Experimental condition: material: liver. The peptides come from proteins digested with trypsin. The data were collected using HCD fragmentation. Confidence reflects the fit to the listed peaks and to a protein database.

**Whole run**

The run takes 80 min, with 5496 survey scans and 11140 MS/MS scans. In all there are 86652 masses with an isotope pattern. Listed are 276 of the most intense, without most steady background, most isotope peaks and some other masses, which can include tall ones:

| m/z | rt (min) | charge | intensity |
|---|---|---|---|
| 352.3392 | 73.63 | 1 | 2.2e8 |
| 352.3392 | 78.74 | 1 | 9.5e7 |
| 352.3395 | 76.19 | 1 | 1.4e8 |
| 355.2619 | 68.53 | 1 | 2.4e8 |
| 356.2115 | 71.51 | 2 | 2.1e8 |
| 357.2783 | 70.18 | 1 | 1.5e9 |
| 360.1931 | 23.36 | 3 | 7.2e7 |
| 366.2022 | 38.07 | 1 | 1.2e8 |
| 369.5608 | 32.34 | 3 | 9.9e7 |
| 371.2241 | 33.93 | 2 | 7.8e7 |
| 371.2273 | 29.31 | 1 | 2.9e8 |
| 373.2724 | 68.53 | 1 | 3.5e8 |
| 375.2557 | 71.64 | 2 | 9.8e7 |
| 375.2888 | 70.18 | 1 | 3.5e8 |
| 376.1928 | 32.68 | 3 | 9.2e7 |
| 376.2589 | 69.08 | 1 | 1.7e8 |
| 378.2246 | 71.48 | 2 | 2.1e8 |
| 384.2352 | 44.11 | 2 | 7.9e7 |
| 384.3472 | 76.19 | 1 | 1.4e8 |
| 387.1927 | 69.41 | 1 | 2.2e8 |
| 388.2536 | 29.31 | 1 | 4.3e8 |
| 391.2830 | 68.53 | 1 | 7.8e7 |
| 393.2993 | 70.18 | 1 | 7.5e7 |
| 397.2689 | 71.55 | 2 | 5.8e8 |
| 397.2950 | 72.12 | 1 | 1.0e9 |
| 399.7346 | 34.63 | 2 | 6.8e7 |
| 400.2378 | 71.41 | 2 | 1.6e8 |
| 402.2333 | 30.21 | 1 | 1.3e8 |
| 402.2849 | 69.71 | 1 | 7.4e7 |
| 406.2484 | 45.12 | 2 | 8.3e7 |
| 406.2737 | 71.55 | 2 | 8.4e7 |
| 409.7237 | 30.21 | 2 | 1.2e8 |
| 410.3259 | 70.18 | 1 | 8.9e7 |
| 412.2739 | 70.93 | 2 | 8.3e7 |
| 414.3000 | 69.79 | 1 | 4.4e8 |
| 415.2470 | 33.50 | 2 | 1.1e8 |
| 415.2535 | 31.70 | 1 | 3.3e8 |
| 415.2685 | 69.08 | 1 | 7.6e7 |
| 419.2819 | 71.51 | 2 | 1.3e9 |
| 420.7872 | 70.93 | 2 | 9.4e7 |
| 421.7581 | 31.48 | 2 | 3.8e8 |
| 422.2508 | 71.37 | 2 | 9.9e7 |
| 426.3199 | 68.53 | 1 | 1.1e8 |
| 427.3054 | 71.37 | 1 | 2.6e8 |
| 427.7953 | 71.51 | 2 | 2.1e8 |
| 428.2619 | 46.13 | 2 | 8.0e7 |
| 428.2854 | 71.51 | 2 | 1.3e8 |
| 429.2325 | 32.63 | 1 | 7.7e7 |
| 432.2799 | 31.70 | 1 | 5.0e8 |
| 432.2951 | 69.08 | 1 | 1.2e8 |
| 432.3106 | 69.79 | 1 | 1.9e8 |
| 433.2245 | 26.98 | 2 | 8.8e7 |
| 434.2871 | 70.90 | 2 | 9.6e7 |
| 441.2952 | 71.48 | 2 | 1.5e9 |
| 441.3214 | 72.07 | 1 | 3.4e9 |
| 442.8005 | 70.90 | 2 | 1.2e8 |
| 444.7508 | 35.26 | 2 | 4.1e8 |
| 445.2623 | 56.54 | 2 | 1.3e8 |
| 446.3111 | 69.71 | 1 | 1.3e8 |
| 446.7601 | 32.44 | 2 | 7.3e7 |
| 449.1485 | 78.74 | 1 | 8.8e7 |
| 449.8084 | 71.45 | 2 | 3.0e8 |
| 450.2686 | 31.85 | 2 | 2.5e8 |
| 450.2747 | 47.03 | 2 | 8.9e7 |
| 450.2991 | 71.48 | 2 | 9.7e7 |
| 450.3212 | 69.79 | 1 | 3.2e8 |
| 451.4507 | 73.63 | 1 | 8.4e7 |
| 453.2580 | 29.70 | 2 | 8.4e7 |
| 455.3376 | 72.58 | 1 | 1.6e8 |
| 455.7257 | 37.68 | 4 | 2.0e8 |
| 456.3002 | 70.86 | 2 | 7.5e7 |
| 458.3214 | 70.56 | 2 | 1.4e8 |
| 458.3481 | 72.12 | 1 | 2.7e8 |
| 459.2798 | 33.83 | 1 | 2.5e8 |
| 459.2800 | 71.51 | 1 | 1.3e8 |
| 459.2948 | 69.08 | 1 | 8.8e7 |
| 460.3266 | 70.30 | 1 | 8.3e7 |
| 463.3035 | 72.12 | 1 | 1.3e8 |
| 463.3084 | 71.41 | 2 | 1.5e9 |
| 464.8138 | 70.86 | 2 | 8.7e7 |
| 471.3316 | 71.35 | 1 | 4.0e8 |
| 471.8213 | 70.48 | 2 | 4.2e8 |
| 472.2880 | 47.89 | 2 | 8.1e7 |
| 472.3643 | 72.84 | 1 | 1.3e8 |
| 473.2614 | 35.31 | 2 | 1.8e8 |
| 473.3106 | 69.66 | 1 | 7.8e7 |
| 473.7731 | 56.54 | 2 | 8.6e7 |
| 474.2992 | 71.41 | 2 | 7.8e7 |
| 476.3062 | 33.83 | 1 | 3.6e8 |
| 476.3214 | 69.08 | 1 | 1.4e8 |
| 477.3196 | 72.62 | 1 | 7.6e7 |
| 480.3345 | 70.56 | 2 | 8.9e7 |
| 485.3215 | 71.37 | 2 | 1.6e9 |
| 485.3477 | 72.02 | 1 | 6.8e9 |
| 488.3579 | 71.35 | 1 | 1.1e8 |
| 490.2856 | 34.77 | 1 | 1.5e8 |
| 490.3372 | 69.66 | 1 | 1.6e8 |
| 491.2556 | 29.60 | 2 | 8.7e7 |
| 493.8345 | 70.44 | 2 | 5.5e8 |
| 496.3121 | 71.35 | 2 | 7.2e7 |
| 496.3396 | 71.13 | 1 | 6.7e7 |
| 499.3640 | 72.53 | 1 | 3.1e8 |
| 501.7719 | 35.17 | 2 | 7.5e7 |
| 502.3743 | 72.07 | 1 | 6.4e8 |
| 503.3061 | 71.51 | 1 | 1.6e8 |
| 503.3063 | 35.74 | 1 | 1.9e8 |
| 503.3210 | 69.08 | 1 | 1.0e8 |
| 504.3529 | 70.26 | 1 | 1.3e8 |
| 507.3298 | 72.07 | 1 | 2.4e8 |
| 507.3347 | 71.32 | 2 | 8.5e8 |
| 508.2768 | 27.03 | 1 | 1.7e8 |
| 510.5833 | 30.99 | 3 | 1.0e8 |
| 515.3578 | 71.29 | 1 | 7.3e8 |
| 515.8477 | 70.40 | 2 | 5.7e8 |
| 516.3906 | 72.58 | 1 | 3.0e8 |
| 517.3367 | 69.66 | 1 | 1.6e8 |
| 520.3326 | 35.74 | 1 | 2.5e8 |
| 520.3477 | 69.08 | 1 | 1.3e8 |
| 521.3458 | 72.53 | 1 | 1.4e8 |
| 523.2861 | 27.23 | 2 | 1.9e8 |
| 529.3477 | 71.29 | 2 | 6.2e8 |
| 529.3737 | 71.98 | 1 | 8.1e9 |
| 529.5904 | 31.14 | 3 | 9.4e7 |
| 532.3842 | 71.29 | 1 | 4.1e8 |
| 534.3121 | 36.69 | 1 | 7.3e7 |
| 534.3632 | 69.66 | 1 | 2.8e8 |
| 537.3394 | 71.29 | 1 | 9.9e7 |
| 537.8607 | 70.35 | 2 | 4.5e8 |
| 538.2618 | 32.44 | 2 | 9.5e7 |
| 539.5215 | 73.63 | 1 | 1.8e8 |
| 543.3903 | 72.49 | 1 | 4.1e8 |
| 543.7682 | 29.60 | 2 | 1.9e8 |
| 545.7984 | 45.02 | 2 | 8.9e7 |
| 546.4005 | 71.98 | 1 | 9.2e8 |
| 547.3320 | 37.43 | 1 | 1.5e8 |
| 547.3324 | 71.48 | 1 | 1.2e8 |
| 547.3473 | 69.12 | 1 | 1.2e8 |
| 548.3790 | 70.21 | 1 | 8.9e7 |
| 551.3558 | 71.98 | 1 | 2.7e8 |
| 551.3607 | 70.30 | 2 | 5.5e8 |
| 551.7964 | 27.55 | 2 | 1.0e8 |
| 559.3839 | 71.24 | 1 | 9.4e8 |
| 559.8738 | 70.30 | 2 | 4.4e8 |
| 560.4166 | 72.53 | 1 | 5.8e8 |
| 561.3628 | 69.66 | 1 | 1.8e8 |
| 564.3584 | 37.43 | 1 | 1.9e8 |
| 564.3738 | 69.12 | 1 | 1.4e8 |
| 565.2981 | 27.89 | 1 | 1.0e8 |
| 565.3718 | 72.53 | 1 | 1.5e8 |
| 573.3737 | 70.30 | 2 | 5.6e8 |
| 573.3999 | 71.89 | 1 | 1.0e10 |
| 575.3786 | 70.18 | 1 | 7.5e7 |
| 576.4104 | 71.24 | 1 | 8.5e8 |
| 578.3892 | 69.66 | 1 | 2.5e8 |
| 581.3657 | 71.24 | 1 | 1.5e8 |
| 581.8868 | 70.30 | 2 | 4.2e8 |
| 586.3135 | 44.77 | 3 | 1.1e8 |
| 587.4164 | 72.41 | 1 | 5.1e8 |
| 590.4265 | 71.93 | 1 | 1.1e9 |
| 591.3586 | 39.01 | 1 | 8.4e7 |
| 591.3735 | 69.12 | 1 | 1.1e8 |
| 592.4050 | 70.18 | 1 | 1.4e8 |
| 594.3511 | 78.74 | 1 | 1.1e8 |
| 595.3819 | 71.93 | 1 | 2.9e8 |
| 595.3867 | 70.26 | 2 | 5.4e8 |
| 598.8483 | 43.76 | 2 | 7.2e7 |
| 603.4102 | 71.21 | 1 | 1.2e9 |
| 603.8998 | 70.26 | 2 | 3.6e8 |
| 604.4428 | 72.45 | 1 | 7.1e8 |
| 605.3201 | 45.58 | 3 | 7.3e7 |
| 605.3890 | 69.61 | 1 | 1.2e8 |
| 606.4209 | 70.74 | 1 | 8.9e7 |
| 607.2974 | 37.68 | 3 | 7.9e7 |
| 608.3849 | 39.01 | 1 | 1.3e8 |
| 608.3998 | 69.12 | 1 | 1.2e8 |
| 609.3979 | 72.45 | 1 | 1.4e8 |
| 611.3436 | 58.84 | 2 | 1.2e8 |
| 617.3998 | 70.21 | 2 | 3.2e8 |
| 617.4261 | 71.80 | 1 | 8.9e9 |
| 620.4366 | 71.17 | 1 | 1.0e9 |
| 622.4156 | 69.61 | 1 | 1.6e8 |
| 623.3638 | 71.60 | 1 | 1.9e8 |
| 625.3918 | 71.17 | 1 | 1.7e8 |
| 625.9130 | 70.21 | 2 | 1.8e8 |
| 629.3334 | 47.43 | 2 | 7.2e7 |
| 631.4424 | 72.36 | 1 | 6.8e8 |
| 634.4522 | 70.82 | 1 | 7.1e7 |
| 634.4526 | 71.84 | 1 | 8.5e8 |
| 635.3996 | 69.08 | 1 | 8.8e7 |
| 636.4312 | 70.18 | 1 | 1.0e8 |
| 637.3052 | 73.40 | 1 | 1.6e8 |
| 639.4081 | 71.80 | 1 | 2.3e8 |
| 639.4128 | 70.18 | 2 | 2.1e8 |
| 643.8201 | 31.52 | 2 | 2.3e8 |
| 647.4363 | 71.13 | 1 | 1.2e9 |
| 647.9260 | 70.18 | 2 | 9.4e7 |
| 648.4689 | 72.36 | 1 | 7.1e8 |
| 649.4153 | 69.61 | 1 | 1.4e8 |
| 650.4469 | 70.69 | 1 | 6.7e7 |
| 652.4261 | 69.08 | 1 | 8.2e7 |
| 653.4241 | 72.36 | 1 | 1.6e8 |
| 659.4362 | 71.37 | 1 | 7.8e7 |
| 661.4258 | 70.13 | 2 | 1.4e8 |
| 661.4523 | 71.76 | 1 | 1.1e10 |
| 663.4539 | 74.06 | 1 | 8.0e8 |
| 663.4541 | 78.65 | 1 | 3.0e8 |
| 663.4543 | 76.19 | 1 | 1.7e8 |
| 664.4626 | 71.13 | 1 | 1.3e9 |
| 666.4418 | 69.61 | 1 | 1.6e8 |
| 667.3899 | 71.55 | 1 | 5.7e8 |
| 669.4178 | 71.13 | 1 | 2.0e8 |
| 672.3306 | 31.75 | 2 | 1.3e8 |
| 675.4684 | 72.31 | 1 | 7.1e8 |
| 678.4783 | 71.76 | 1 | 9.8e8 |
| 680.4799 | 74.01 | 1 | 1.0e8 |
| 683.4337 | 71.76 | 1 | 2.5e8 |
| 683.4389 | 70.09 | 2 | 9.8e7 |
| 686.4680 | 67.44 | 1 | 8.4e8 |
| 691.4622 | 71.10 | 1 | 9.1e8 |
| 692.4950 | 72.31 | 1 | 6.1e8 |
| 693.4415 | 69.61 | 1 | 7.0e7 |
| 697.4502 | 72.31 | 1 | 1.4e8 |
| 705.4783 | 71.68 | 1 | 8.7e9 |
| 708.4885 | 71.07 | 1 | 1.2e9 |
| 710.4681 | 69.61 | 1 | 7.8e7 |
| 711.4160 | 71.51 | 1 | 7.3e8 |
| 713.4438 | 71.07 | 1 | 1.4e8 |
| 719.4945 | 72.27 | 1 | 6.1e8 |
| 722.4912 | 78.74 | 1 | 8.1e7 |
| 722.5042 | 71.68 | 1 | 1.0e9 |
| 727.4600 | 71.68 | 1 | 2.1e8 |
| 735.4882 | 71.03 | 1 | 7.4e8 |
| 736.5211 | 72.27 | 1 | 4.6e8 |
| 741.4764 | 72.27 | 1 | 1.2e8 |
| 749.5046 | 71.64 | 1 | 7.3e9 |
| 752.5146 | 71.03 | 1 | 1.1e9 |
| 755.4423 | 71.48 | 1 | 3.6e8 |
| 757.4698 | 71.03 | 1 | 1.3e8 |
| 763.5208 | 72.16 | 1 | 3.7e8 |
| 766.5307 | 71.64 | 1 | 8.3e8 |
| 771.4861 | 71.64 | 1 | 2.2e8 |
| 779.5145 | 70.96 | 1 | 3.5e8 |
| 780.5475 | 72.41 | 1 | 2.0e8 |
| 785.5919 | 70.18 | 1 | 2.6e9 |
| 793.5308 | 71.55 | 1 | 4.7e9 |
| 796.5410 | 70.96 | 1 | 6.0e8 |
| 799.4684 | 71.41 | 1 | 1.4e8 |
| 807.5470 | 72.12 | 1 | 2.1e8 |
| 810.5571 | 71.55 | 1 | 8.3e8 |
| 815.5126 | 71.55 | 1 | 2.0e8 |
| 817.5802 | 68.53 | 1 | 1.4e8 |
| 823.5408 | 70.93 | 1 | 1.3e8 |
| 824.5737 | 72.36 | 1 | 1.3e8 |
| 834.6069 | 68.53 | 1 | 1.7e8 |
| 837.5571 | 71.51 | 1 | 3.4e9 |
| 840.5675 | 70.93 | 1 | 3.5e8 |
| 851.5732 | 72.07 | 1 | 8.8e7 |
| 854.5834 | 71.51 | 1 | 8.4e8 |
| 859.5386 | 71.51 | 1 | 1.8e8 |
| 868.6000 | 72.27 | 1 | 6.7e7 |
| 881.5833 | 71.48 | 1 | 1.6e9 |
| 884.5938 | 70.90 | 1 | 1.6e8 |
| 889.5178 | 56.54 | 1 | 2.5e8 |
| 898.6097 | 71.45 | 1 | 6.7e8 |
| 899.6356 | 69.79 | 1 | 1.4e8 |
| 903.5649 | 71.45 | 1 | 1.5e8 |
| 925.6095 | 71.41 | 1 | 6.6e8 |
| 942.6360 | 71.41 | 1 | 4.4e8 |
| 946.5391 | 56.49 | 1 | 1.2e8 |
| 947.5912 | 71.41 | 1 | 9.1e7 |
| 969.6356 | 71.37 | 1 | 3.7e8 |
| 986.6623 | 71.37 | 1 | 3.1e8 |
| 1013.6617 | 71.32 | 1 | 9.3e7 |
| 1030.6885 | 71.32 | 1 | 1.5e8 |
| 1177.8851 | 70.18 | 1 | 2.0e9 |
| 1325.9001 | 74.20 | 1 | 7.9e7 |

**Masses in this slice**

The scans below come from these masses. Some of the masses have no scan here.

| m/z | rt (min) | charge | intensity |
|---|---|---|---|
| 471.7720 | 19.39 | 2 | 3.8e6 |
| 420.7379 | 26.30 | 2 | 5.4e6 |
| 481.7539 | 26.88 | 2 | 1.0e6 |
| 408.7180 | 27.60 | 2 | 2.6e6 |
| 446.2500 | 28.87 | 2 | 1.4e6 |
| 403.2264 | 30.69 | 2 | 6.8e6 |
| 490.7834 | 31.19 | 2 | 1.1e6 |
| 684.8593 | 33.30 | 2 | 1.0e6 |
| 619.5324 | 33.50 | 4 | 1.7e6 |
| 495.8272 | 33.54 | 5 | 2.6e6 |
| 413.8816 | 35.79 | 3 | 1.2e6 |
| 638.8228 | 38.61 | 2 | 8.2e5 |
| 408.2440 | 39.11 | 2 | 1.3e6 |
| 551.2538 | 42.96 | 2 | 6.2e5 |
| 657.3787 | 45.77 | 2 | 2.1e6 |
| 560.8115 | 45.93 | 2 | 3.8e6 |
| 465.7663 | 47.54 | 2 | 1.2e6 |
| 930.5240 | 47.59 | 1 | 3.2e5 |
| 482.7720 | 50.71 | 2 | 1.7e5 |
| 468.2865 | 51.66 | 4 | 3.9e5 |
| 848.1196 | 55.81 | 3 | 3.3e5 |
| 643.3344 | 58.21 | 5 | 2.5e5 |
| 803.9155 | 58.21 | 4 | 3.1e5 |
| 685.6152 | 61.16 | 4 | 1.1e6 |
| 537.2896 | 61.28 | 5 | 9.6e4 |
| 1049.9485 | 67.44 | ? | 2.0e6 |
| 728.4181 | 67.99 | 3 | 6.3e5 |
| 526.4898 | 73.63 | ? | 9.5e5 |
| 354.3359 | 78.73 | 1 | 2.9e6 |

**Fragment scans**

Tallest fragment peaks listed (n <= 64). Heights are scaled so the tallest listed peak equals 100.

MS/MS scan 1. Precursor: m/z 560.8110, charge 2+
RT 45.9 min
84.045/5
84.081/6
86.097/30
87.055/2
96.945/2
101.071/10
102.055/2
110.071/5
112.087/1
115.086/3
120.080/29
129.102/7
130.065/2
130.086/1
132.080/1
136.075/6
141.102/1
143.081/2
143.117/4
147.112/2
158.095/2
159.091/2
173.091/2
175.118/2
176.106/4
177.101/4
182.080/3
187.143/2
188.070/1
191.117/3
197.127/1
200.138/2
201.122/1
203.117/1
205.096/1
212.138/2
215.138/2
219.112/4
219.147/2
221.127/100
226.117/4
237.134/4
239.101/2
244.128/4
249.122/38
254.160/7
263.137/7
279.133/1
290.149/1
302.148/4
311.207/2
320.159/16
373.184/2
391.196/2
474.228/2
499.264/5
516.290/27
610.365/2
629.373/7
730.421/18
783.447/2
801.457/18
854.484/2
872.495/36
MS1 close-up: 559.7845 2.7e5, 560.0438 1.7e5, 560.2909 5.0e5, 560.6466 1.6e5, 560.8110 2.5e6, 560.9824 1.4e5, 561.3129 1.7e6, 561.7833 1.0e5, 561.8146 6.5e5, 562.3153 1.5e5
What each peak is: [(263.137, "y2 +PF"), (516.290, "y4 +PR"), (629.373, "y5 +I"), (730.421, "y6 +T"), (801.457, "y7 +A"), (872.495, "y8 +A"), (249.122, "b2 +TF"), (320.159, "b3 +A"), (391.196, "b4 +A"), (499.264, "y4-NH3"), (783.447, "y7-H2O"), (854.484, "y8-H2O"), (302.148, "b3-H2O"), (373.184, "b4-H2O"), (474.228, "b5-H2O"), (221.127, "a2"), (115.086, "internal-AA-CO"), (143.081, "internal-AA"), (173.091, "internal-AT"), (187.143, "internal-TI-CO"), (191.117, "internal-FA-CO"), (197.127, "internal-TI-H2O"), (215.138, "internal-TI"), (219.112, "internal-FA"), (226.117, "internal-AAT-H2O"), (244.128, "internal-AAT"), (254.160, "internal-PR"), (290.149, "internal-FAA"), (86.097, "Imm-L/I"), (112.087, "Imm-R-NH3"), (120.080, "Imm-F")]
Candidate: TFAATIPRPF [very strong]

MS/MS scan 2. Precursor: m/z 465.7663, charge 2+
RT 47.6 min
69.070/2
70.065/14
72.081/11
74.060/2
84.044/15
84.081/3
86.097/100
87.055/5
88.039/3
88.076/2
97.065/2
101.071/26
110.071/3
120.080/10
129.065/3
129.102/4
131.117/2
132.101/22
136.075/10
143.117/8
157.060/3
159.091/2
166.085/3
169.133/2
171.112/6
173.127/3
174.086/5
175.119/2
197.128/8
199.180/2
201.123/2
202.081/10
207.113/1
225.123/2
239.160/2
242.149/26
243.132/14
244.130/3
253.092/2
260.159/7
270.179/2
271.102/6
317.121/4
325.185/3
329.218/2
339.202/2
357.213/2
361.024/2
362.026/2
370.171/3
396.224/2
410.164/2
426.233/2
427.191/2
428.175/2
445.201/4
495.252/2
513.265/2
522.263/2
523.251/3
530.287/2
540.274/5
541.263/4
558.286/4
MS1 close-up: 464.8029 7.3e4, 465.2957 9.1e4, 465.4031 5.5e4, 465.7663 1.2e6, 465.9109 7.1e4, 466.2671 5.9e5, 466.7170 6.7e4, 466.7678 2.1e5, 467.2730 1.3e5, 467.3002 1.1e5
What each peak is: [(132.101, "y1 +L"), (260.159, "y2 +Q"), (202.081, "b2 +NS"), (445.201, "b5 +SVG"), (558.286, "b6 +L"), (242.149, "y2-H2O"), (243.132, "y2-NH3"), (271.102, "b3-H2O"), (370.171, "b4-H2O"), (427.191, "b5-H2O"), (428.175, "b5-NH3"), (540.274, "b6-H2O"), (541.263, "b6-NH3"), (87.055, "a1"), (174.086, "a2"), (530.287, "a6"), (143.117, "internal-GL-CO"), (171.112, "internal-GL"), (244.130, "internal-SVG"), (270.179, "internal-VGL"), (357.213, "internal-SVGL"), (72.081, "Imm-V"), (84.044, "Imm-Q-NH3"), (86.097, "Imm-L/I"), (101.071, "Imm-Q")]
Candidate: NSSVGLIQL [very strong]

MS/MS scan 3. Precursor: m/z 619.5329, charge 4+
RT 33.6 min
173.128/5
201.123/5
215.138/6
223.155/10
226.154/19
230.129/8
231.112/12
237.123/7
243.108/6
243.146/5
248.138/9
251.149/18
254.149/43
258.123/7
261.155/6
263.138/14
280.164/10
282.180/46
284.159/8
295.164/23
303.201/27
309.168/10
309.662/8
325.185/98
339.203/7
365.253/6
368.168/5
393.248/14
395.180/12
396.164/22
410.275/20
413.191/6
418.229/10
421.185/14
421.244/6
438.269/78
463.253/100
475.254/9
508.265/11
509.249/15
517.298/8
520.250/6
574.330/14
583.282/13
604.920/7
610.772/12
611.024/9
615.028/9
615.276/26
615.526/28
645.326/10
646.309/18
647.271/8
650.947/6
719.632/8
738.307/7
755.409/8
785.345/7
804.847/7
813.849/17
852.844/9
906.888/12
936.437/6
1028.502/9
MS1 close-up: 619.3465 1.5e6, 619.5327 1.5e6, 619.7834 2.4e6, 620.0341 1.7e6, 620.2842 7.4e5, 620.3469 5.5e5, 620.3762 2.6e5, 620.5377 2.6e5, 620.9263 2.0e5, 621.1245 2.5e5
What each peak is: [(303.201, "y3 +GVK"), (418.229, "y4 +D"), (517.298, "y5 +V"), (755.409, "y7 +HT"), (1028.502, "y10 +GSE"), (583.282, "y11++ +H"), (785.345, "y15++"), (813.849, "y16++ +G"), (906.888, "y17++ +W"), (413.191, "b3 +QFH"), (804.847, "y16-H2O++"), (258.123, "b2-H2O"), (395.180, "b3-H2O"), (396.164, "b3-NH3"), (508.265, "b4-H2O"), (509.249, "b4-NH3"), (645.326, "b5-H2O"), (646.309, "b5-NH3"), (647.271, "b11-NH3++"), (248.138, "a2"), (615.028, "parent-H2O++++"), (615.276, "parent-NH3++++"), (615.526, "parent-NH3++++ isotope")]
Candidate: QFHLHWGSSDDHGSEHTVDGVK [strong]

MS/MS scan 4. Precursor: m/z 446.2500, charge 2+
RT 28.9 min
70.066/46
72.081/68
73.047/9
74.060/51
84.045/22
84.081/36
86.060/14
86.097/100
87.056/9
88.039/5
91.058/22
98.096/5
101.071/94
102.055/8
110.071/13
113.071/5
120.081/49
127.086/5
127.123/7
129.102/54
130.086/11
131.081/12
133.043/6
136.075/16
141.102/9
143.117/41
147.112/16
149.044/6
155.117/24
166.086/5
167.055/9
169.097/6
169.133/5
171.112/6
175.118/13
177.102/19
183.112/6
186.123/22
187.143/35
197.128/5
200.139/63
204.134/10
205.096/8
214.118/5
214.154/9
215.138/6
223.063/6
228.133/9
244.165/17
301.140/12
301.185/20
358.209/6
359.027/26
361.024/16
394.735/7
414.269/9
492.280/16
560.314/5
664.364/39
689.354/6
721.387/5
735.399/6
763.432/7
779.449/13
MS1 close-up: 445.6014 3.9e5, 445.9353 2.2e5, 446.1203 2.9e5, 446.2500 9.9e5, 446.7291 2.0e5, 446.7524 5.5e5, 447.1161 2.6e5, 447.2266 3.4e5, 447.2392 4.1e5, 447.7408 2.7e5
What each peak is: [(147.112, "y1 +K"), (244.165, "y2 +P"), (301.185, "y3 +G"), (414.269, "y4 +L"), (664.364, "y6 +SY"), (763.432, "y7 +V"), (228.133, "b2 +(cam)-AV"), (129.102, "y1-H2O"), (130.086, "y1-NH3"), (101.071, "a1"), (200.139, "a2"), (143.117, "internal-LG-CO"), (171.112, "internal-LG"), (70.066, "Imm-P"), (72.081, "Imm-V"), (84.081, "Imm-K-NH3"), (86.097, "Imm-L/I"), (136.075, "Imm-Y")]
Candidate: (cam)-AVSYLGPK [moderate]

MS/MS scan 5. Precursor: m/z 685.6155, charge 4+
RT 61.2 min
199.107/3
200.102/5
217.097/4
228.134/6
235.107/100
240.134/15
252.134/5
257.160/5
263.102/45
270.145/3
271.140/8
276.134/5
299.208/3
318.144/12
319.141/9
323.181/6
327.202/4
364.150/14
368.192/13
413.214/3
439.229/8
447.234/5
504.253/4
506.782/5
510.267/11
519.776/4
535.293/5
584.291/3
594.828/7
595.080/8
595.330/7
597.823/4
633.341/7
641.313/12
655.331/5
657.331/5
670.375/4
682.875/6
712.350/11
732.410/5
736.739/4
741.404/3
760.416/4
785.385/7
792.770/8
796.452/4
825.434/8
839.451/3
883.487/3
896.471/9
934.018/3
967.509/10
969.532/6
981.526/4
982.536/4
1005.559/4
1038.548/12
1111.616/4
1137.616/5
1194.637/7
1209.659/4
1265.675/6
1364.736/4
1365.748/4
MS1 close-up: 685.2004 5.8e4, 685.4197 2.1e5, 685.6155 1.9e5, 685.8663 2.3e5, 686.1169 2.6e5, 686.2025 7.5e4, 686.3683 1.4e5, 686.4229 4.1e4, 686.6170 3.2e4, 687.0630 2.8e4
What each peak is: [(319.141, "y2 +YH"), (447.234, "y3 +K"), (641.313, "y4 +H(cam)"), (712.350, "y5 +A"), (825.434, "y6 +L"), (896.471, "y7 +A"), (967.509, "y8 +A"), (1038.548, "y9 +A"), (519.776, "y9++"), (1137.616, "y10 +V"), (1194.637, "y11 +G"), (597.823, "y11++"), (1265.675, "y12 +A"), (633.341, "y12++"), (1364.736, "y13 +V"), (682.875, "y13++"), (732.410, "y14++ +V"), (796.452, "y15++ +K"), (934.018, "y17++ +FQ"), (969.532, "y18++ +A"), (670.375, "y19+++ +A"), (736.739, "y21+++ +AQ"), (760.416, "y22+++ +A"), (792.770, "y23+++ +P"), (594.828, "y23++++"), (263.102, "b2 +DF"), (364.150, "b3 +T"), (235.107, "a2"), (199.107, "internal-TP"), (200.102, "internal-AQ"), (228.134, "internal-VAG"), (240.134, "internal-PAA"), (252.134, "internal-TPA-H2O"), (257.160, "internal-QK"), (270.145, "internal-TPA"), (271.140, "internal-AAQ"), (276.134, "internal-FQ"), (323.181, "internal-H(cam)K"), (327.202, "internal-VVAG"), (368.192, "internal-PAAQ"), (439.229, "internal-PAAQA"), (510.267, "internal-PAAQAA"), (595.080, "y23++++ isotope"), (595.330, "y23++++ 2nd isotope"), (1365.748, "y13 isotope")]
Candidate: DFTPAAQAAFQKVVAGVAAALAH(cam)KYH [moderate]

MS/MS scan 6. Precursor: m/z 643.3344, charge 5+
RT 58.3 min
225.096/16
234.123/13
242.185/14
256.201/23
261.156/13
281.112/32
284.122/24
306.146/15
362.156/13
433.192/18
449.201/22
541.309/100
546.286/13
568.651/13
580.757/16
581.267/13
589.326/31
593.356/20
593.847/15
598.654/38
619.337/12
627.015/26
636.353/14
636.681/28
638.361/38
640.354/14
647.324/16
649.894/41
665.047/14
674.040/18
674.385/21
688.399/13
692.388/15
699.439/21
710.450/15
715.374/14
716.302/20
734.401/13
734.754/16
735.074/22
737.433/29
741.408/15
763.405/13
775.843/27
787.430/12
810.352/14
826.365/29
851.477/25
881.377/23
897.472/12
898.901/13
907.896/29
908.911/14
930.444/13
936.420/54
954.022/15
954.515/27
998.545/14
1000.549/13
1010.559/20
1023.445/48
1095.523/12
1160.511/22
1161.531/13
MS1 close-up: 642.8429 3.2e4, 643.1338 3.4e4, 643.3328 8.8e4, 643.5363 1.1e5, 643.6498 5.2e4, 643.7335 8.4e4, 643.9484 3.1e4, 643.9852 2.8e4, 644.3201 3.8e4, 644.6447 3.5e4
What each peak is: [(936.420, "y7"), (1023.445, "y8 +S"), (1160.511, "y9 +H"), (580.757, "y9++"), (775.843, "y12++ +GFW"), (826.365, "y13++ +T"), (907.896, "y14++ +Y"), (242.185, "b2 +IK"), (710.450, "b7"), (593.356, "b11++"), (649.894, "b12++ +L"), (898.901, "y14-H2O++"), (851.477, "b16-NH3++"), (306.146, "internal-TGF")]
Candidate: IKQGLGLKFAELVYTGFWHSPEC(cam)EFVR as its M+1 isotope [strong]

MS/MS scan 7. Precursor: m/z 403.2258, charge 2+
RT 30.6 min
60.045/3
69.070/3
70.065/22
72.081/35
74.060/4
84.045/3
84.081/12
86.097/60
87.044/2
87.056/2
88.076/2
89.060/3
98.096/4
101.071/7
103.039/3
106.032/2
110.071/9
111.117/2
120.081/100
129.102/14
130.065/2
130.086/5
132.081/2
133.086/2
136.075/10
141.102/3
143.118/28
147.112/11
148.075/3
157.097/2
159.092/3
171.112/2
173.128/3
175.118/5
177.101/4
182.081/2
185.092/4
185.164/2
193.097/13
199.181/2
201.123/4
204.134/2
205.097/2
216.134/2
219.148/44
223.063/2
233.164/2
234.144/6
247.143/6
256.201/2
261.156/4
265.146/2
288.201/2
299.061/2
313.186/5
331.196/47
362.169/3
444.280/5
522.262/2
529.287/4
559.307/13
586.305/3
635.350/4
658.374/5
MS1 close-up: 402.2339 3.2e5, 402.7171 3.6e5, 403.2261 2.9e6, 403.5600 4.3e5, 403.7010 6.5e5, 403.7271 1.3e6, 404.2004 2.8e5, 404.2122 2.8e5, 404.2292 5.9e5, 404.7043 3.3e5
What each peak is: [(147.112, "y1 +K"), (234.144, "y2 +S"), (331.196, "y3 +P"), (444.280, "y4 +I"), (559.307, "y5 +D"), (658.374, "y6 +V"), (247.143, "b2 +FV"), (362.169, "b3 +D"), (129.102, "y1-H2O"), (130.086, "y1-NH3"), (216.134, "y2-H2O"), (313.186, "y3-H2O"), (219.148, "a2"), (157.097, "internal-PS-CO"), (185.092, "internal-PS"), (60.045, "Imm-S"), (70.065, "Imm-P"), (72.081, "Imm-V"), (84.081, "Imm-K-NH3"), (86.097, "Imm-L/I"), (120.081, "Imm-F")]
Candidate: FVDIPSK [very strong]

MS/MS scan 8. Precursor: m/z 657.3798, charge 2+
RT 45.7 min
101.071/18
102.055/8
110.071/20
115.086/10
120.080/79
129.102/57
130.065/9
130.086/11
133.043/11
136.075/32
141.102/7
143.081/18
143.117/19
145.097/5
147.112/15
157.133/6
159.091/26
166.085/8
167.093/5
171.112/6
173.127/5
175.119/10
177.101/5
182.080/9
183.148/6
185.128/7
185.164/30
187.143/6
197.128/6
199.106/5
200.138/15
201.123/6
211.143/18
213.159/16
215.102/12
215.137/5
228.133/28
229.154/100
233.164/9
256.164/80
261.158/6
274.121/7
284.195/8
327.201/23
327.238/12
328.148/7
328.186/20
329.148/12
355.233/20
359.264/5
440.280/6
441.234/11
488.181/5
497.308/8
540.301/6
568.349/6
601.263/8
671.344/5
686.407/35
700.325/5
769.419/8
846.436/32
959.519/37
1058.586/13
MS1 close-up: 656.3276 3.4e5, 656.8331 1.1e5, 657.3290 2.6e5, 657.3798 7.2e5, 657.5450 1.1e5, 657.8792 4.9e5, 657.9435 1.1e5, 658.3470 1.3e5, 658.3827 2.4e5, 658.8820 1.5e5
What each peak is: [(147.112, "y1 +K"), (359.264, "y3 +LV"), (686.407, "y6 +PTE"), (846.436, "y7 +C(cam)"), (959.519, "y8 +L"), (1058.586, "y9 +V"), (143.081, "b2 +AA"), (256.164, "b3 +L"), (355.233, "b4 +V"), (129.102, "y1-H2O"), (130.086, "y1-NH3"), (229.154, "y2-NH3"), (115.086, "a2"), (327.238, "a4"), (284.195, "internal-ALV"), (328.148, "internal-PTE"), (441.234, "internal-PTEL"), (488.181, "internal-C(cam)PTE"), (540.301, "internal-PTELV"), (102.055, "Imm-E"), (133.043, "Imm-C(cam)")]
Candidate: AALVLC(cam)PTELVK [very strong]

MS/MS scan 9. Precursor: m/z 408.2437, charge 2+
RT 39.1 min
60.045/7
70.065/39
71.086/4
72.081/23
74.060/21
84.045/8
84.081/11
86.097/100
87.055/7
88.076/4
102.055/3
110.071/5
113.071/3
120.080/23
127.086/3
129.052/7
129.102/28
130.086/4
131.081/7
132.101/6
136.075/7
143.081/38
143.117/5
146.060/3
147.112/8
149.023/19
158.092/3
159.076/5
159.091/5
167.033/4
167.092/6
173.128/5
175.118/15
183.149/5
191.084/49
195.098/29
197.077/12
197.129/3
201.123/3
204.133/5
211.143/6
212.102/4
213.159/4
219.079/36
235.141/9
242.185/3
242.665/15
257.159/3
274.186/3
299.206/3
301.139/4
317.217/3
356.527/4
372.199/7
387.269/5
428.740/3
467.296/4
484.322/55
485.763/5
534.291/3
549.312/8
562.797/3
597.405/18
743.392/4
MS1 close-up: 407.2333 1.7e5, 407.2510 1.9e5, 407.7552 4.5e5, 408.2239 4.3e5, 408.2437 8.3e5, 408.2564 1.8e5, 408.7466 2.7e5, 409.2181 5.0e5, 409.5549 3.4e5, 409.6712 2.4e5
What each peak is: [(175.118, "y1 +R"), (274.186, "y2 +V"), (387.269, "y3 +L"), (484.322, "y4 +P"), (242.665, "y4++"), (597.405, "y5 +L"), (299.206, "y5++"), (219.079, "b2 +SM"), (158.092, "y1-NH3"), (257.159, "y2-NH3"), (467.296, "y4-NH3"), (60.045, "a1"), (191.084, "a2"), (183.149, "internal-LP-CO"), (211.143, "internal-LP"), (213.159, "internal-LV"), (70.065, "Imm-P"), (72.081, "Imm-V"), (86.097, "Imm-L/I")]
Candidate: SMLPLVR [very strong]

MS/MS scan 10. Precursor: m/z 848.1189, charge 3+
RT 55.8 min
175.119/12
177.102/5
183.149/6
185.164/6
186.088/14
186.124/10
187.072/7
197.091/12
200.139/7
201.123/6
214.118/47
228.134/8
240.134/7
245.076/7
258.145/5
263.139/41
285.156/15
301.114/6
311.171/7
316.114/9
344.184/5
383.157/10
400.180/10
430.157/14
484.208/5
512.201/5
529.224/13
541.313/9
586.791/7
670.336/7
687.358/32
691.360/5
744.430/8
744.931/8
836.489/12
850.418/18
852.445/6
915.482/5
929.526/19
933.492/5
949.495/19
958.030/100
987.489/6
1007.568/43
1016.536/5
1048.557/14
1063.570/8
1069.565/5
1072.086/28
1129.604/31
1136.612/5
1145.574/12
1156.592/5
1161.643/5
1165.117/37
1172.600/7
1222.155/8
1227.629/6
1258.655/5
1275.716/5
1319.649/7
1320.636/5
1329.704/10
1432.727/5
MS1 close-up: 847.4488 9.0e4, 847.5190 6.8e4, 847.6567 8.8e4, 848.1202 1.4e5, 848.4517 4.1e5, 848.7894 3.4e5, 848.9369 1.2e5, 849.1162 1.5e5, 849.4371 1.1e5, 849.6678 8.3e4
What each peak is: [(175.119, "y1 +R"), (687.358, "y5"), (344.184, "y5++"), (850.418, "y6 +Y"), (949.495, "y7 +V"), (1048.557, "y8 +V"), (1161.643, "y9 +L"), (744.430, "y12++ +GRL"), (836.489, "y14++ +AL"), (929.526, "y16++ +GE"), (958.030, "y17++ +G"), (1007.568, "y18++ +V"), (1072.086, "y19++ +E"), (1129.604, "y20++ +D"), (1165.117, "y21++ +A"), (1222.155, "y22++ +N"), (214.118, "b2 +VN"), (285.156, "b3 +A"), (400.180, "b4 +D"), (529.224, "b5 +E"), (691.360, "b14++"), (670.336, "y5-NH3"), (1063.570, "y19-NH3++"), (1156.592, "y21-NH3++"), (197.091, "b2-NH3"), (383.157, "b4-NH3"), (512.201, "b5-NH3"), (186.124, "a2"), (186.088, "internal-NA"), (187.072, "internal-AD"), (245.076, "internal-DE"), (263.139, "internal-VY"), (301.114, "internal-NAD"), (316.114, "internal-ADE"), (430.157, "internal-NADE"), (744.931, "y12++ isotope")]
Candidate: VNADEVGGEALGRLLVVYPWTQR [very strong]

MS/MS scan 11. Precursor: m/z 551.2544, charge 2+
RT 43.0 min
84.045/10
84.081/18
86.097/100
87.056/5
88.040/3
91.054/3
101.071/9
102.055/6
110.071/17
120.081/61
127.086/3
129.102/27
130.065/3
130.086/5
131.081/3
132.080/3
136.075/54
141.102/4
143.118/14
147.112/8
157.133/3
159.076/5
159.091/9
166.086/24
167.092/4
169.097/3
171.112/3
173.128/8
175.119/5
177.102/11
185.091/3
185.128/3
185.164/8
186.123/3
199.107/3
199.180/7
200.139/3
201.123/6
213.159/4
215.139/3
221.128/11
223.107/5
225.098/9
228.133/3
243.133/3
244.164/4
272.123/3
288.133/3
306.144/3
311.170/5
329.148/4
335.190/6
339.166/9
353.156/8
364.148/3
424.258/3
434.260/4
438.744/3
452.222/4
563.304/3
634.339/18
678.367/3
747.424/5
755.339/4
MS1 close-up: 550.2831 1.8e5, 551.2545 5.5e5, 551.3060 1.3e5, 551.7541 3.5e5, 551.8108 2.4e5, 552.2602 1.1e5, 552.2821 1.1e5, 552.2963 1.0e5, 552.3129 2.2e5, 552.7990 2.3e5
What each peak is: [(166.086, "y1 +F"), (329.148, "y2 +Y"), (225.098, "b2 +SH"), (353.156, "b3 +Q"), (452.222, "b4 +V"), (755.339, "b7-H2O"), (84.045, "Imm-Q-NH3"), (101.071, "Imm-Q"), (110.071, "Imm-H"), (120.081, "Imm-F"), (136.075, "Imm-Y")]
Candidate: SHQVSFSYF [weak]

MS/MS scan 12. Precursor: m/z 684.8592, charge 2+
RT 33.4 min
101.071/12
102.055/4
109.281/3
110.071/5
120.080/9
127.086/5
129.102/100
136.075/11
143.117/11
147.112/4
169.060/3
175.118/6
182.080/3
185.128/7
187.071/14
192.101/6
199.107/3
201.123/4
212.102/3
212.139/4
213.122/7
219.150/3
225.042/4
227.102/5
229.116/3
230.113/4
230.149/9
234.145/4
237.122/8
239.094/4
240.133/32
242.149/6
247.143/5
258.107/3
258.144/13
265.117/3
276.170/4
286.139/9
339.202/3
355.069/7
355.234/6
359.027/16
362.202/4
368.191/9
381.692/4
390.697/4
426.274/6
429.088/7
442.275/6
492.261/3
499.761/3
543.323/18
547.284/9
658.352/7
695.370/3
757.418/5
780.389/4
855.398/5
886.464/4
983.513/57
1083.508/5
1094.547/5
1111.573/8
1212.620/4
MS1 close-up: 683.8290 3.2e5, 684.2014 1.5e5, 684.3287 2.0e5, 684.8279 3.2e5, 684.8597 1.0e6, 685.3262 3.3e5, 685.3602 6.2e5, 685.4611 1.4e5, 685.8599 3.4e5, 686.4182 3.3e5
What each peak is: [(175.118, "y1 +R"), (442.275, "y4 +PLG"), (543.323, "y5 +T"), (658.352, "y6 +D"), (757.418, "y7 +V"), (886.464, "y8 +E"), (983.513, "y9 +P"), (492.261, "y9++"), (1111.573, "y10 +Q"), (1212.620, "y11 +T"), (258.144, "b2 +(cam)-VT"), (1094.547, "y10-NH3"), (547.284, "y10-H2O++"), (240.133, "b2-H2O"), (368.191, "b3-H2O"), (129.102, "a1"), (230.149, "a2"), (199.107, "internal-TP"), (201.123, "internal-EV-CO"), (212.102, "internal-TQ-H2O"), (227.102, "internal-PE"), (229.116, "internal-EV"), (230.113, "internal-TQ"), (101.071, "Imm-Q"), (102.055, "Imm-E")]
Candidate: (cam)-VTQPEVDTPLGR [strong]

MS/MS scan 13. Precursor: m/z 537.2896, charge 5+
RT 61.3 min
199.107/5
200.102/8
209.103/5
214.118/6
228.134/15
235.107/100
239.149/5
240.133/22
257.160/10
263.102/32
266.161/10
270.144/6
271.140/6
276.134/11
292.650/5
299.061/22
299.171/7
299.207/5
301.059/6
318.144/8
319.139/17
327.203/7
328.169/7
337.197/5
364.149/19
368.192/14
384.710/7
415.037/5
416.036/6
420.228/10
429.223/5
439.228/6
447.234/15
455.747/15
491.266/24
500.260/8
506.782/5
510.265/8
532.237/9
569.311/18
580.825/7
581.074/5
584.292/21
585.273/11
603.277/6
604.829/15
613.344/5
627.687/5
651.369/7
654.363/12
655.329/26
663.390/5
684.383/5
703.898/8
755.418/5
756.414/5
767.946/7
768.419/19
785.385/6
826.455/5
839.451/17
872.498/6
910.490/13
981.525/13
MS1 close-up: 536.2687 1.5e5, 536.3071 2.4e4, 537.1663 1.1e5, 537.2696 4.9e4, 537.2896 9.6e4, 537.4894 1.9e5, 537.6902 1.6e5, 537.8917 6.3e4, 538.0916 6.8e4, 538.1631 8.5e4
What each peak is: [(319.139, "y2 +YH"), (447.234, "y3 +K"), (584.292, "y4 +H"), (292.650, "y4++"), (655.329, "y5 +A"), (328.169, "y5++"), (768.419, "y6 +L"), (384.710, "y6++"), (839.451, "y7 +A"), (420.228, "y7++"), (910.490, "y8 +A"), (455.747, "y8++"), (981.525, "y9 +A"), (491.266, "y9++"), (569.311, "y11++ +GV"), (604.829, "y12++ +A"), (654.363, "y13++ +V"), (703.898, "y14++ +V"), (767.946, "y15++ +K"), (627.687, "y18+++ +AFQ"), (651.369, "y19+++ +A"), (263.102, "b2 +DF"), (364.149, "b3 +T"), (532.237, "b5 +PA"), (603.277, "b6 +A"), (429.223, "y3-H2O"), (235.107, "a2"), (199.107, "internal-TP"), (200.102, "internal-AQ"), (209.103, "internal-AH"), (214.118, "internal-AAA"), (228.134, "internal-VAG"), (240.133, "internal-PAA"), (257.160, "internal-QK"), (266.161, "internal-HK"), (270.144, "internal-TPA"), (271.140, "internal-AAQ"), (276.134, "internal-FQ"), (299.171, "internal-AGVA"), (327.203, "internal-VVAG"), (337.197, "internal-AHK"), (368.192, "internal-PAAQ"), (439.228, "internal-PAAQA"), (500.260, "internal-AHKY"), (510.265, "internal-PAAQAA")]
Candidate: DFTPAAQAAFQKVVAGVAAALAHKYH [very strong]

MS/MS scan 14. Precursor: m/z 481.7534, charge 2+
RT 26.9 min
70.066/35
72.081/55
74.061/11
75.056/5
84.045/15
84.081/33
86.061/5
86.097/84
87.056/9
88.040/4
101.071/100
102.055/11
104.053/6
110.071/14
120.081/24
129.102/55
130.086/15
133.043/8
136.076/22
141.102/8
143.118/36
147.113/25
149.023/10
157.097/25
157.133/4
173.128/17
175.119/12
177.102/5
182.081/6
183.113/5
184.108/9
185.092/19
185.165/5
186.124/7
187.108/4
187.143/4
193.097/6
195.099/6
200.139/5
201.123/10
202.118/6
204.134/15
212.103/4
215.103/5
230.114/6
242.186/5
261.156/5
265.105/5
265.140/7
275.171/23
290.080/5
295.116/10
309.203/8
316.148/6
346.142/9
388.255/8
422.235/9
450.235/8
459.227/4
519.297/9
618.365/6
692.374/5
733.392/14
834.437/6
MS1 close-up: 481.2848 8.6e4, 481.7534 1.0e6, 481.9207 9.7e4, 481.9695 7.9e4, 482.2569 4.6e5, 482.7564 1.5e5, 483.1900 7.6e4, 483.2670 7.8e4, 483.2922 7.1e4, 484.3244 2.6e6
What each peak is: [(147.113, "y1 +K"), (204.134, "y2 +G"), (275.171, "y3 +A"), (388.255, "y4 +I"), (519.297, "y5 +M"), (618.365, "y6 +V"), (733.392, "y7 +D"), (834.437, "y8 +T"), (230.114, "b2 +(cam)-AT"), (129.102, "y1-H2O"), (130.086, "y1-NH3"), (186.124, "y2-H2O"), (187.108, "y2-NH3"), (212.103, "b2-H2O"), (101.071, "a1"), (202.118, "a2"), (215.103, "internal-DV"), (316.148, "internal-TDV"), (346.142, "internal-DVM"), (459.227, "internal-DVMI"), (72.081, "Imm-V"), (74.061, "Imm-T"), (84.081, "Imm-K-NH3"), (86.097, "Imm-L/I"), (88.040, "Imm-D"), (104.053, "Imm-M")]
Candidate: (cam)-ATDVMIAGK [strong]

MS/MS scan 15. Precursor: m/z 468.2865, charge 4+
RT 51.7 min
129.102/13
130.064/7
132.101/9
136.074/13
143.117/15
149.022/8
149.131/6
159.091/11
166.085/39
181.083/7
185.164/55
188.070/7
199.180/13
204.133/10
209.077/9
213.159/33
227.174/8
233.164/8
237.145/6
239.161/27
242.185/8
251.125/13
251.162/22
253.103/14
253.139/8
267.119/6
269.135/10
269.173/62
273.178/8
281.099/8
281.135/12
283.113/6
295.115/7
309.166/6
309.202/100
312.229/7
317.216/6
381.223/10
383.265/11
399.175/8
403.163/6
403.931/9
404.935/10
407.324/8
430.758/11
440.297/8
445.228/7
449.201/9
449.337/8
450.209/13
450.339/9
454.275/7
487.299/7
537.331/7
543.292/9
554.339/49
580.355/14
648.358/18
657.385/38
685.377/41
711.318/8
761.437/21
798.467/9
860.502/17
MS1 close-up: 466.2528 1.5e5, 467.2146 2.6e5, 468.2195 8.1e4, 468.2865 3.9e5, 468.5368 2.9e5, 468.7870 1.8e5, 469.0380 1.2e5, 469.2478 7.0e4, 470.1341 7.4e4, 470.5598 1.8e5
What each peak is: [(204.133, "y2 +GK"), (317.216, "y3 +L"), (454.275, "y4 +H"), (648.358, "y6 +GH"), (761.437, "y7 +L"), (381.223, "y7++"), (860.502, "y8 +V"), (430.758, "y8++"), (487.299, "y9++ +I"), (440.297, "b4"), (554.339, "b5 +N"), (685.377, "b6 +M"), (798.467, "b7 +I"), (129.102, "y1-H2O"), (657.385, "a6"), (312.229, "internal-VIV"), (383.265, "internal-IVLG"), (445.228, "internal-LGHH")]
Candidate: RLLGNMIVIVLGHHLGK [very strong]

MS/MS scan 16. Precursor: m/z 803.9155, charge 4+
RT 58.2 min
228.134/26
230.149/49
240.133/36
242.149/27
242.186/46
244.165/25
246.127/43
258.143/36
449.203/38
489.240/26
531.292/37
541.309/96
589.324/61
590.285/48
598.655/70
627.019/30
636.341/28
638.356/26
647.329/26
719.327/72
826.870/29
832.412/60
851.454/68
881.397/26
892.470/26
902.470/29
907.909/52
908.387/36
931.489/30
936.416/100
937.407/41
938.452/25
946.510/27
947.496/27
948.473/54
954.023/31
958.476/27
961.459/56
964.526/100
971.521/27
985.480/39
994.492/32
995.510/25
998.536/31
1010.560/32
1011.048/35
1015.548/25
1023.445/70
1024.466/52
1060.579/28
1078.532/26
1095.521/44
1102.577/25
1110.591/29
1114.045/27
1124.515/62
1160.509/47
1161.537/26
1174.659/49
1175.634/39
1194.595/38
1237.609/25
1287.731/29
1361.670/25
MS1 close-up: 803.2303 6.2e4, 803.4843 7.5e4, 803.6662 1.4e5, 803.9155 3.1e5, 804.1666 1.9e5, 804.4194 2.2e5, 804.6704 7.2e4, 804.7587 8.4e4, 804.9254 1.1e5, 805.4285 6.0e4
What each peak is: [(936.416, "y7"), (1023.445, "y8 +S"), (1160.509, "y9 +H"), (907.909, "y14++"), (719.327, "y17+++ +ELV"), (242.186, "b2 +IK")]
Candidate: IKQGLGLKFAELVYTGFWHSPEC(cam)EFVR as its M+1 isotope [weak]

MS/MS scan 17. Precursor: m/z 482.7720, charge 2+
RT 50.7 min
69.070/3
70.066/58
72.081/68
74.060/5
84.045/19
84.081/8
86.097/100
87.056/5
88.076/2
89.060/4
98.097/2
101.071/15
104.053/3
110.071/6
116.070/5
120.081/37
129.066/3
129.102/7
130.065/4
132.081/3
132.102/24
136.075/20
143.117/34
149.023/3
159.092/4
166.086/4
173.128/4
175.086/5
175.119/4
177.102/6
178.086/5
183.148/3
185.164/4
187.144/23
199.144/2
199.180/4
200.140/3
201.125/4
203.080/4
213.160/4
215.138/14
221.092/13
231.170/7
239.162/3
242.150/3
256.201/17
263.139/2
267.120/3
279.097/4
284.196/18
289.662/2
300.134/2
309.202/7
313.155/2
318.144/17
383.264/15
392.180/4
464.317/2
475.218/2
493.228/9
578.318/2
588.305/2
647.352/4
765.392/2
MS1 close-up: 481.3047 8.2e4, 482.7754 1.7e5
What each peak is: [(132.102, "y1 +L"), (231.170, "y2 +V"), (215.138, "b2 +TL"), (493.228, "b4 +YD"), (213.160, "y2-H2O"), (475.218, "b4-H2O"), (588.305, "b5-H2O"), (74.060, "a1"), (187.144, "a2"), (242.150, "internal-IQ"), (279.097, "internal-YD"), (392.180, "internal-LYD"), (72.081, "Imm-V"), (84.045, "Imm-Q-NH3"), (86.097, "Imm-L/I"), (101.071, "Imm-Q"), (136.075, "Imm-Y")]
Candidate: TLYDIQVL [weak]

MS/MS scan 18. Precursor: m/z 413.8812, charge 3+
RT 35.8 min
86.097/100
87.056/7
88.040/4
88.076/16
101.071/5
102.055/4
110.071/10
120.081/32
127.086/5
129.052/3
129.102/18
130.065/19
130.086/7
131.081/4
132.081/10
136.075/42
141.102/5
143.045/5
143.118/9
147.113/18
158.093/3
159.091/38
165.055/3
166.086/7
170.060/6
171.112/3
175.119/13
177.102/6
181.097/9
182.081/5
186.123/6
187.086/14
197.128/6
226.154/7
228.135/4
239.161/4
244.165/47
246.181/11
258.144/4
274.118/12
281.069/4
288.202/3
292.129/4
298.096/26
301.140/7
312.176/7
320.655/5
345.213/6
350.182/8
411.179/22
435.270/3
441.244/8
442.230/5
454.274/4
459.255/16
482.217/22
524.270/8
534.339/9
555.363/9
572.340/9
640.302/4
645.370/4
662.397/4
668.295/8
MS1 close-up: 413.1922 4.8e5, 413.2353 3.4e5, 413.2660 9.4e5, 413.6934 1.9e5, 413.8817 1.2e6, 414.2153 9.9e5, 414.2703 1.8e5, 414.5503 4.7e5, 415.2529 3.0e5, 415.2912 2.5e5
What each peak is: [(147.113, "y1 +K"), (244.165, "y2 +P"), (345.213, "y3 +T"), (459.255, "y4 +N"), (572.340, "y5 +I"), (298.096, "b2 +C(cam)H"), (411.179, "b3 +L"), (482.217, "b4 +A"), (668.295, "b5 +W"), (129.102, "y1-H2O"), (130.086, "y1-NH3"), (226.154, "y2-H2O"), (441.244, "y4-H2O"), (442.230, "y4-NH3"), (640.302, "a5"), (228.135, "internal-IN"), (86.097, "Imm-L/I"), (87.056, "Imm-N"), (110.071, "Imm-H"), (159.091, "Imm-W")]
Candidate: C(cam)HLAWINTPK [very strong]

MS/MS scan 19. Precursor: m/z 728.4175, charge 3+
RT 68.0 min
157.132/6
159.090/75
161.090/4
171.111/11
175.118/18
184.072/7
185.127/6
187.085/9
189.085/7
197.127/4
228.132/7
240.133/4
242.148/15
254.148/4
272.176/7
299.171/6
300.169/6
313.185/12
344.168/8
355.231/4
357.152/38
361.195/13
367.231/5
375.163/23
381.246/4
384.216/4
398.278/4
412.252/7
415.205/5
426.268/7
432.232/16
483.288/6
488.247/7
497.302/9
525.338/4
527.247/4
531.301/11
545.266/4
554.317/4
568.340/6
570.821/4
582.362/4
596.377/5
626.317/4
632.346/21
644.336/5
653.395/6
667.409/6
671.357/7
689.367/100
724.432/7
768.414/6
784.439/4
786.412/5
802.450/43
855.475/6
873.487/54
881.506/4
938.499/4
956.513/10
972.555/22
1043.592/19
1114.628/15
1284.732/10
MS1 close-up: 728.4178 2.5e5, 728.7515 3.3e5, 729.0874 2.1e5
What each peak is: [(175.118, "y1 +R"), (361.195, "y2 +W"), (432.232, "y3 +A"), (531.301, "y4 +V"), (632.346, "y5 +T"), (689.367, "y6 +G"), (802.450, "y7 +L"), (873.487, "y8 +A"), (972.555, "y9 +V"), (1043.592, "y10 +A"), (1114.628, "y11 +A"), (1284.732, "y13 +GL"), (189.085, "b2 +ST"), (375.163, "b3 +W"), (488.247, "b4 +L"), (545.266, "b5 +G"), (644.336, "b6 +V"), (786.412, "b8 +AA"), (956.513, "b10 +LG"), (344.168, "y2-NH3"), (415.205, "y3-NH3"), (671.357, "y6-H2O"), (784.439, "y7-H2O"), (855.475, "y8-H2O"), (357.152, "b3-H2O"), (938.499, "b10-H2O"), (161.090, "a2"), (157.132, "internal-AL-CO"), (171.111, "internal-LG"), (185.127, "internal-AL"), (228.132, "internal-GVA"), (242.148, "internal-VAA"), (299.171, "internal-GVAA"), (300.169, "internal-WL"), (313.185, "internal-AALG"), (355.231, "internal-VAAL"), (159.090, "Imm-W")]
Candidate: STWLGVAALGLAAVALGTVAWR [very strong]

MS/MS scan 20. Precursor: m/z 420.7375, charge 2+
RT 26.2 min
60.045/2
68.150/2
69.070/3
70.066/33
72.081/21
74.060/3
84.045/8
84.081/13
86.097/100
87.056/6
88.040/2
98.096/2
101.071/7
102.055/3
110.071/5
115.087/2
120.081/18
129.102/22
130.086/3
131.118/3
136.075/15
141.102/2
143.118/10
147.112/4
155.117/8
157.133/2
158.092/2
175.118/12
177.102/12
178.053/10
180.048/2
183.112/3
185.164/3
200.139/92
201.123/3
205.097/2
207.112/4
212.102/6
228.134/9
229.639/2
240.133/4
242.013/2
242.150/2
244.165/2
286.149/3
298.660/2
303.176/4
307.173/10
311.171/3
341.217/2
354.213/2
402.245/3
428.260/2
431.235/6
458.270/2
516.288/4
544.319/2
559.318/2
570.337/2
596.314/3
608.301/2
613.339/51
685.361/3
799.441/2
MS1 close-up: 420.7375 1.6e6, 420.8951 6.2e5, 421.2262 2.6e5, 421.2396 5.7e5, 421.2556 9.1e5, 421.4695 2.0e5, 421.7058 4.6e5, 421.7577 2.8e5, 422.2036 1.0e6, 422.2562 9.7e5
What each peak is: [(175.118, "y1 +R"), (303.176, "y2 +Q"), (402.245, "y3 +V"), (516.288, "y4 +N"), (613.339, "y5 +P"), (307.173, "y5++"), (228.134, "b2 +(cam)-GL"), (158.092, "y1-NH3"), (286.149, "y2-NH3"), (596.314, "y5-NH3"), (298.660, "y5-NH3++"), (87.056, "a1"), (200.139, "a2"), (212.102, "internal-PN"), (311.171, "internal-PNV"), (70.066, "Imm-P"), (72.081, "Imm-V"), (84.045, "Imm-Q-NH3"), (86.097, "Imm-L/I"), (101.071, "Imm-Q")]
Candidate: (cam)-GLPNVQR [moderate]

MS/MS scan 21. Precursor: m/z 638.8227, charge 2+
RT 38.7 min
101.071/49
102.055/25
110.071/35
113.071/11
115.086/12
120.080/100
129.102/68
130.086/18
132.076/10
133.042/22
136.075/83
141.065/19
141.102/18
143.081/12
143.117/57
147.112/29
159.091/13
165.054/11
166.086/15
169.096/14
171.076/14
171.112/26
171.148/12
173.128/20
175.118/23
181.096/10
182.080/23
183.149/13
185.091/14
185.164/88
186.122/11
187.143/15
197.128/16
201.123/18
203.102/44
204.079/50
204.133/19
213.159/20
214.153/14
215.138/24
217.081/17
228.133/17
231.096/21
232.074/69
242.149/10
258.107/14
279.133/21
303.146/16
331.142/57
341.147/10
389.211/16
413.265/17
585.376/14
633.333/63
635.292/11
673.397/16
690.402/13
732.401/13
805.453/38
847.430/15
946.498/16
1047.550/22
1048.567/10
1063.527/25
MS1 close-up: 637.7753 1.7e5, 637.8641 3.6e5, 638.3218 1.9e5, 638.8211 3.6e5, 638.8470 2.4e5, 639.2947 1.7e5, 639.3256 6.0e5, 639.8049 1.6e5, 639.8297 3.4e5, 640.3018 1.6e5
What each peak is: none
Candidate: no reliable match

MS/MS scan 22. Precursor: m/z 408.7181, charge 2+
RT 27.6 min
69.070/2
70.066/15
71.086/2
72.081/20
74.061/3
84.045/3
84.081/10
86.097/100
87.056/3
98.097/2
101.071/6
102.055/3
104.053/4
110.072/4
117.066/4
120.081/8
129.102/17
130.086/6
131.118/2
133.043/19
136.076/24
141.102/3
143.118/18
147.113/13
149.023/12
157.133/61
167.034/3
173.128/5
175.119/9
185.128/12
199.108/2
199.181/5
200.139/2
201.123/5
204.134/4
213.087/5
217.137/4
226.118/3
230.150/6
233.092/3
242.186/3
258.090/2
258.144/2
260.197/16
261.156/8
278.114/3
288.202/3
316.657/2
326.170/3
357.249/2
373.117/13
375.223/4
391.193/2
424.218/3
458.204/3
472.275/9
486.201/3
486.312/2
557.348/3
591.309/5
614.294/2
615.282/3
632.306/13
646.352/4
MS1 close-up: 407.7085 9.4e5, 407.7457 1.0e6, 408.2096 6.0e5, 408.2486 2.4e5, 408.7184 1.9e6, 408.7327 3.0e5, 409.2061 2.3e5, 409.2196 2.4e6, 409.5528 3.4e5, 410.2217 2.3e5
What each peak is: [(147.113, "y1 +K"), (260.197, "y2 +L"), (375.223, "y3 +D"), (472.275, "y4 +P"), (632.306, "y5 +C(cam)"), (316.657, "y5++"), (185.128, "b2 +AI"), (129.102, "y1-H2O"), (130.086, "y1-NH3"), (242.186, "y2-H2O"), (614.294, "y5-H2O"), (615.282, "y5-NH3"), (157.133, "a2"), (213.087, "internal-PD"), (258.090, "internal-C(cam)P"), (326.170, "internal-PDL"), (373.117, "internal-C(cam)PD"), (486.201, "internal-IC(cam)PD"), (70.066, "Imm-P"), (84.081, "Imm-K-NH3"), (86.097, "Imm-L/I"), (133.043, "Imm-C(cam)")]
Candidate: AIC(cam)PDLK [very strong]

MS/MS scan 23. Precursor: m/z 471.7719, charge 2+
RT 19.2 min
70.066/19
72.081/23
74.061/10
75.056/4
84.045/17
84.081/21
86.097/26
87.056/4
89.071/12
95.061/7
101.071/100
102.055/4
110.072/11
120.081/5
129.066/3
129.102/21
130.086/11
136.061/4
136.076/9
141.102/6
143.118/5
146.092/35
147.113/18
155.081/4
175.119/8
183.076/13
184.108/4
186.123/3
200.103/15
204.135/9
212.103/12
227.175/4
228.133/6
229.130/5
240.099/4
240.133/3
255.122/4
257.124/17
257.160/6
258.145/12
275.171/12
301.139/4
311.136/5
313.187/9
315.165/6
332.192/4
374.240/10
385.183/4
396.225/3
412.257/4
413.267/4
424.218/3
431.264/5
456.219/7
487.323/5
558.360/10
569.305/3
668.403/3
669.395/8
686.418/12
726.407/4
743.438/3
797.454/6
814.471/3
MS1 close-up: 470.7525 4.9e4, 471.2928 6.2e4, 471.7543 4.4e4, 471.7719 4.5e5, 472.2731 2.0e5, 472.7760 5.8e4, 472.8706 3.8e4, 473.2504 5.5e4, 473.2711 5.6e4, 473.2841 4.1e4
What each peak is: [(147.113, "y1 +K"), (275.171, "y2 +Q"), (374.240, "y3 +V"), (487.323, "y4 +L"), (558.360, "y5 +A"), (686.418, "y6 +Q"), (814.471, "y7 +Q"), (129.066, "b1 +(cam)-A"), (257.124, "b2 +Q"), (385.183, "b3 +Q"), (456.219, "b4 +A"), (569.305, "b5 +L"), (129.102, "y1-H2O"), (130.086, "y1-NH3"), (257.160, "y2-H2O"), (258.145, "y2-NH3"), (669.395, "y6-NH3"), (797.454, "y7-NH3"), (240.099, "b2-NH3"), (101.071, "a1"), (229.130, "a2"), (200.103, "internal-QA"), (228.133, "internal-VQ"), (313.187, "internal-QAL"), (412.257, "internal-QALV"), (72.081, "Imm-V"), (84.045, "Imm-Q-NH3"), (84.081, "Imm-K-NH3"), (86.097, "Imm-L/I")]
Candidate: (cam)-AQQALVQK [strong]

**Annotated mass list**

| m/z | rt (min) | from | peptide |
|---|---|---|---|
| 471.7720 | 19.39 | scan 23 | (cam)-AQQALVQK |
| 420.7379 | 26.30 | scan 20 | (cam)-GLPNVQR (uncertain) |
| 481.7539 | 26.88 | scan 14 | (cam)-ATDVMIAGK |
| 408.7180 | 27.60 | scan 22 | AIC(cam)PDLK |
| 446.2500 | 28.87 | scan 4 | (cam)-AVSYLGPK (uncertain) |
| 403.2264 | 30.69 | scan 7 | FVDIPSK |
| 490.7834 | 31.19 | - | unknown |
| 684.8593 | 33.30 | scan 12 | (cam)-VTQPEVDTPLGR |
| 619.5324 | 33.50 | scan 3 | QFHLHWGSSDDHGSEHTVDGVK |
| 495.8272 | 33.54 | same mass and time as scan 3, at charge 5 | QFHLHWGSSDDHGSEHTVDGVK |
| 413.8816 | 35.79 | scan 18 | C(cam)HLAWINTPK |
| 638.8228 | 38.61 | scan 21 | unknown |
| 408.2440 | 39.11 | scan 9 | SMLPLVR |
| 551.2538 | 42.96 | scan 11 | SHQVSFSYF (uncertain) |
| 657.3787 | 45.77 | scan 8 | AALVLC(cam)PTELVK |
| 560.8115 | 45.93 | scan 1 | TFAATIPRPF |
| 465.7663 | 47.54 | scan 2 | NSSVGLIQL |
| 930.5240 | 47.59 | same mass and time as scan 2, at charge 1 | NSSVGLIQL |
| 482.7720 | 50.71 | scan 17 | TLYDIQVL (uncertain) |
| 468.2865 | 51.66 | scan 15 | RLLGNMIVIVLGHHLGK |
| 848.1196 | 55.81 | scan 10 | VNADEVGGEALGRLLVVYPWTQR |
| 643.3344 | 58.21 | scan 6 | IKQGLGLKFAELVYTGFWHSPEC(cam)EFVR as its M+1 isotope |
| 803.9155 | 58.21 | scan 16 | IKQGLGLKFAELVYTGFWHSPEC(cam)EFVR as its M+1 isotope (uncertain) |
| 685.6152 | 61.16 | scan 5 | DFTPAAQAAFQKVVAGVAAALAH(cam)KYH (uncertain) |
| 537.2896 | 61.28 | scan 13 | DFTPAAQAAFQKVVAGVAAALAHKYH |
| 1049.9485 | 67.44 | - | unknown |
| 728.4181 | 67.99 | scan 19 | STWLGVAALGLAAVALGTVAWR |
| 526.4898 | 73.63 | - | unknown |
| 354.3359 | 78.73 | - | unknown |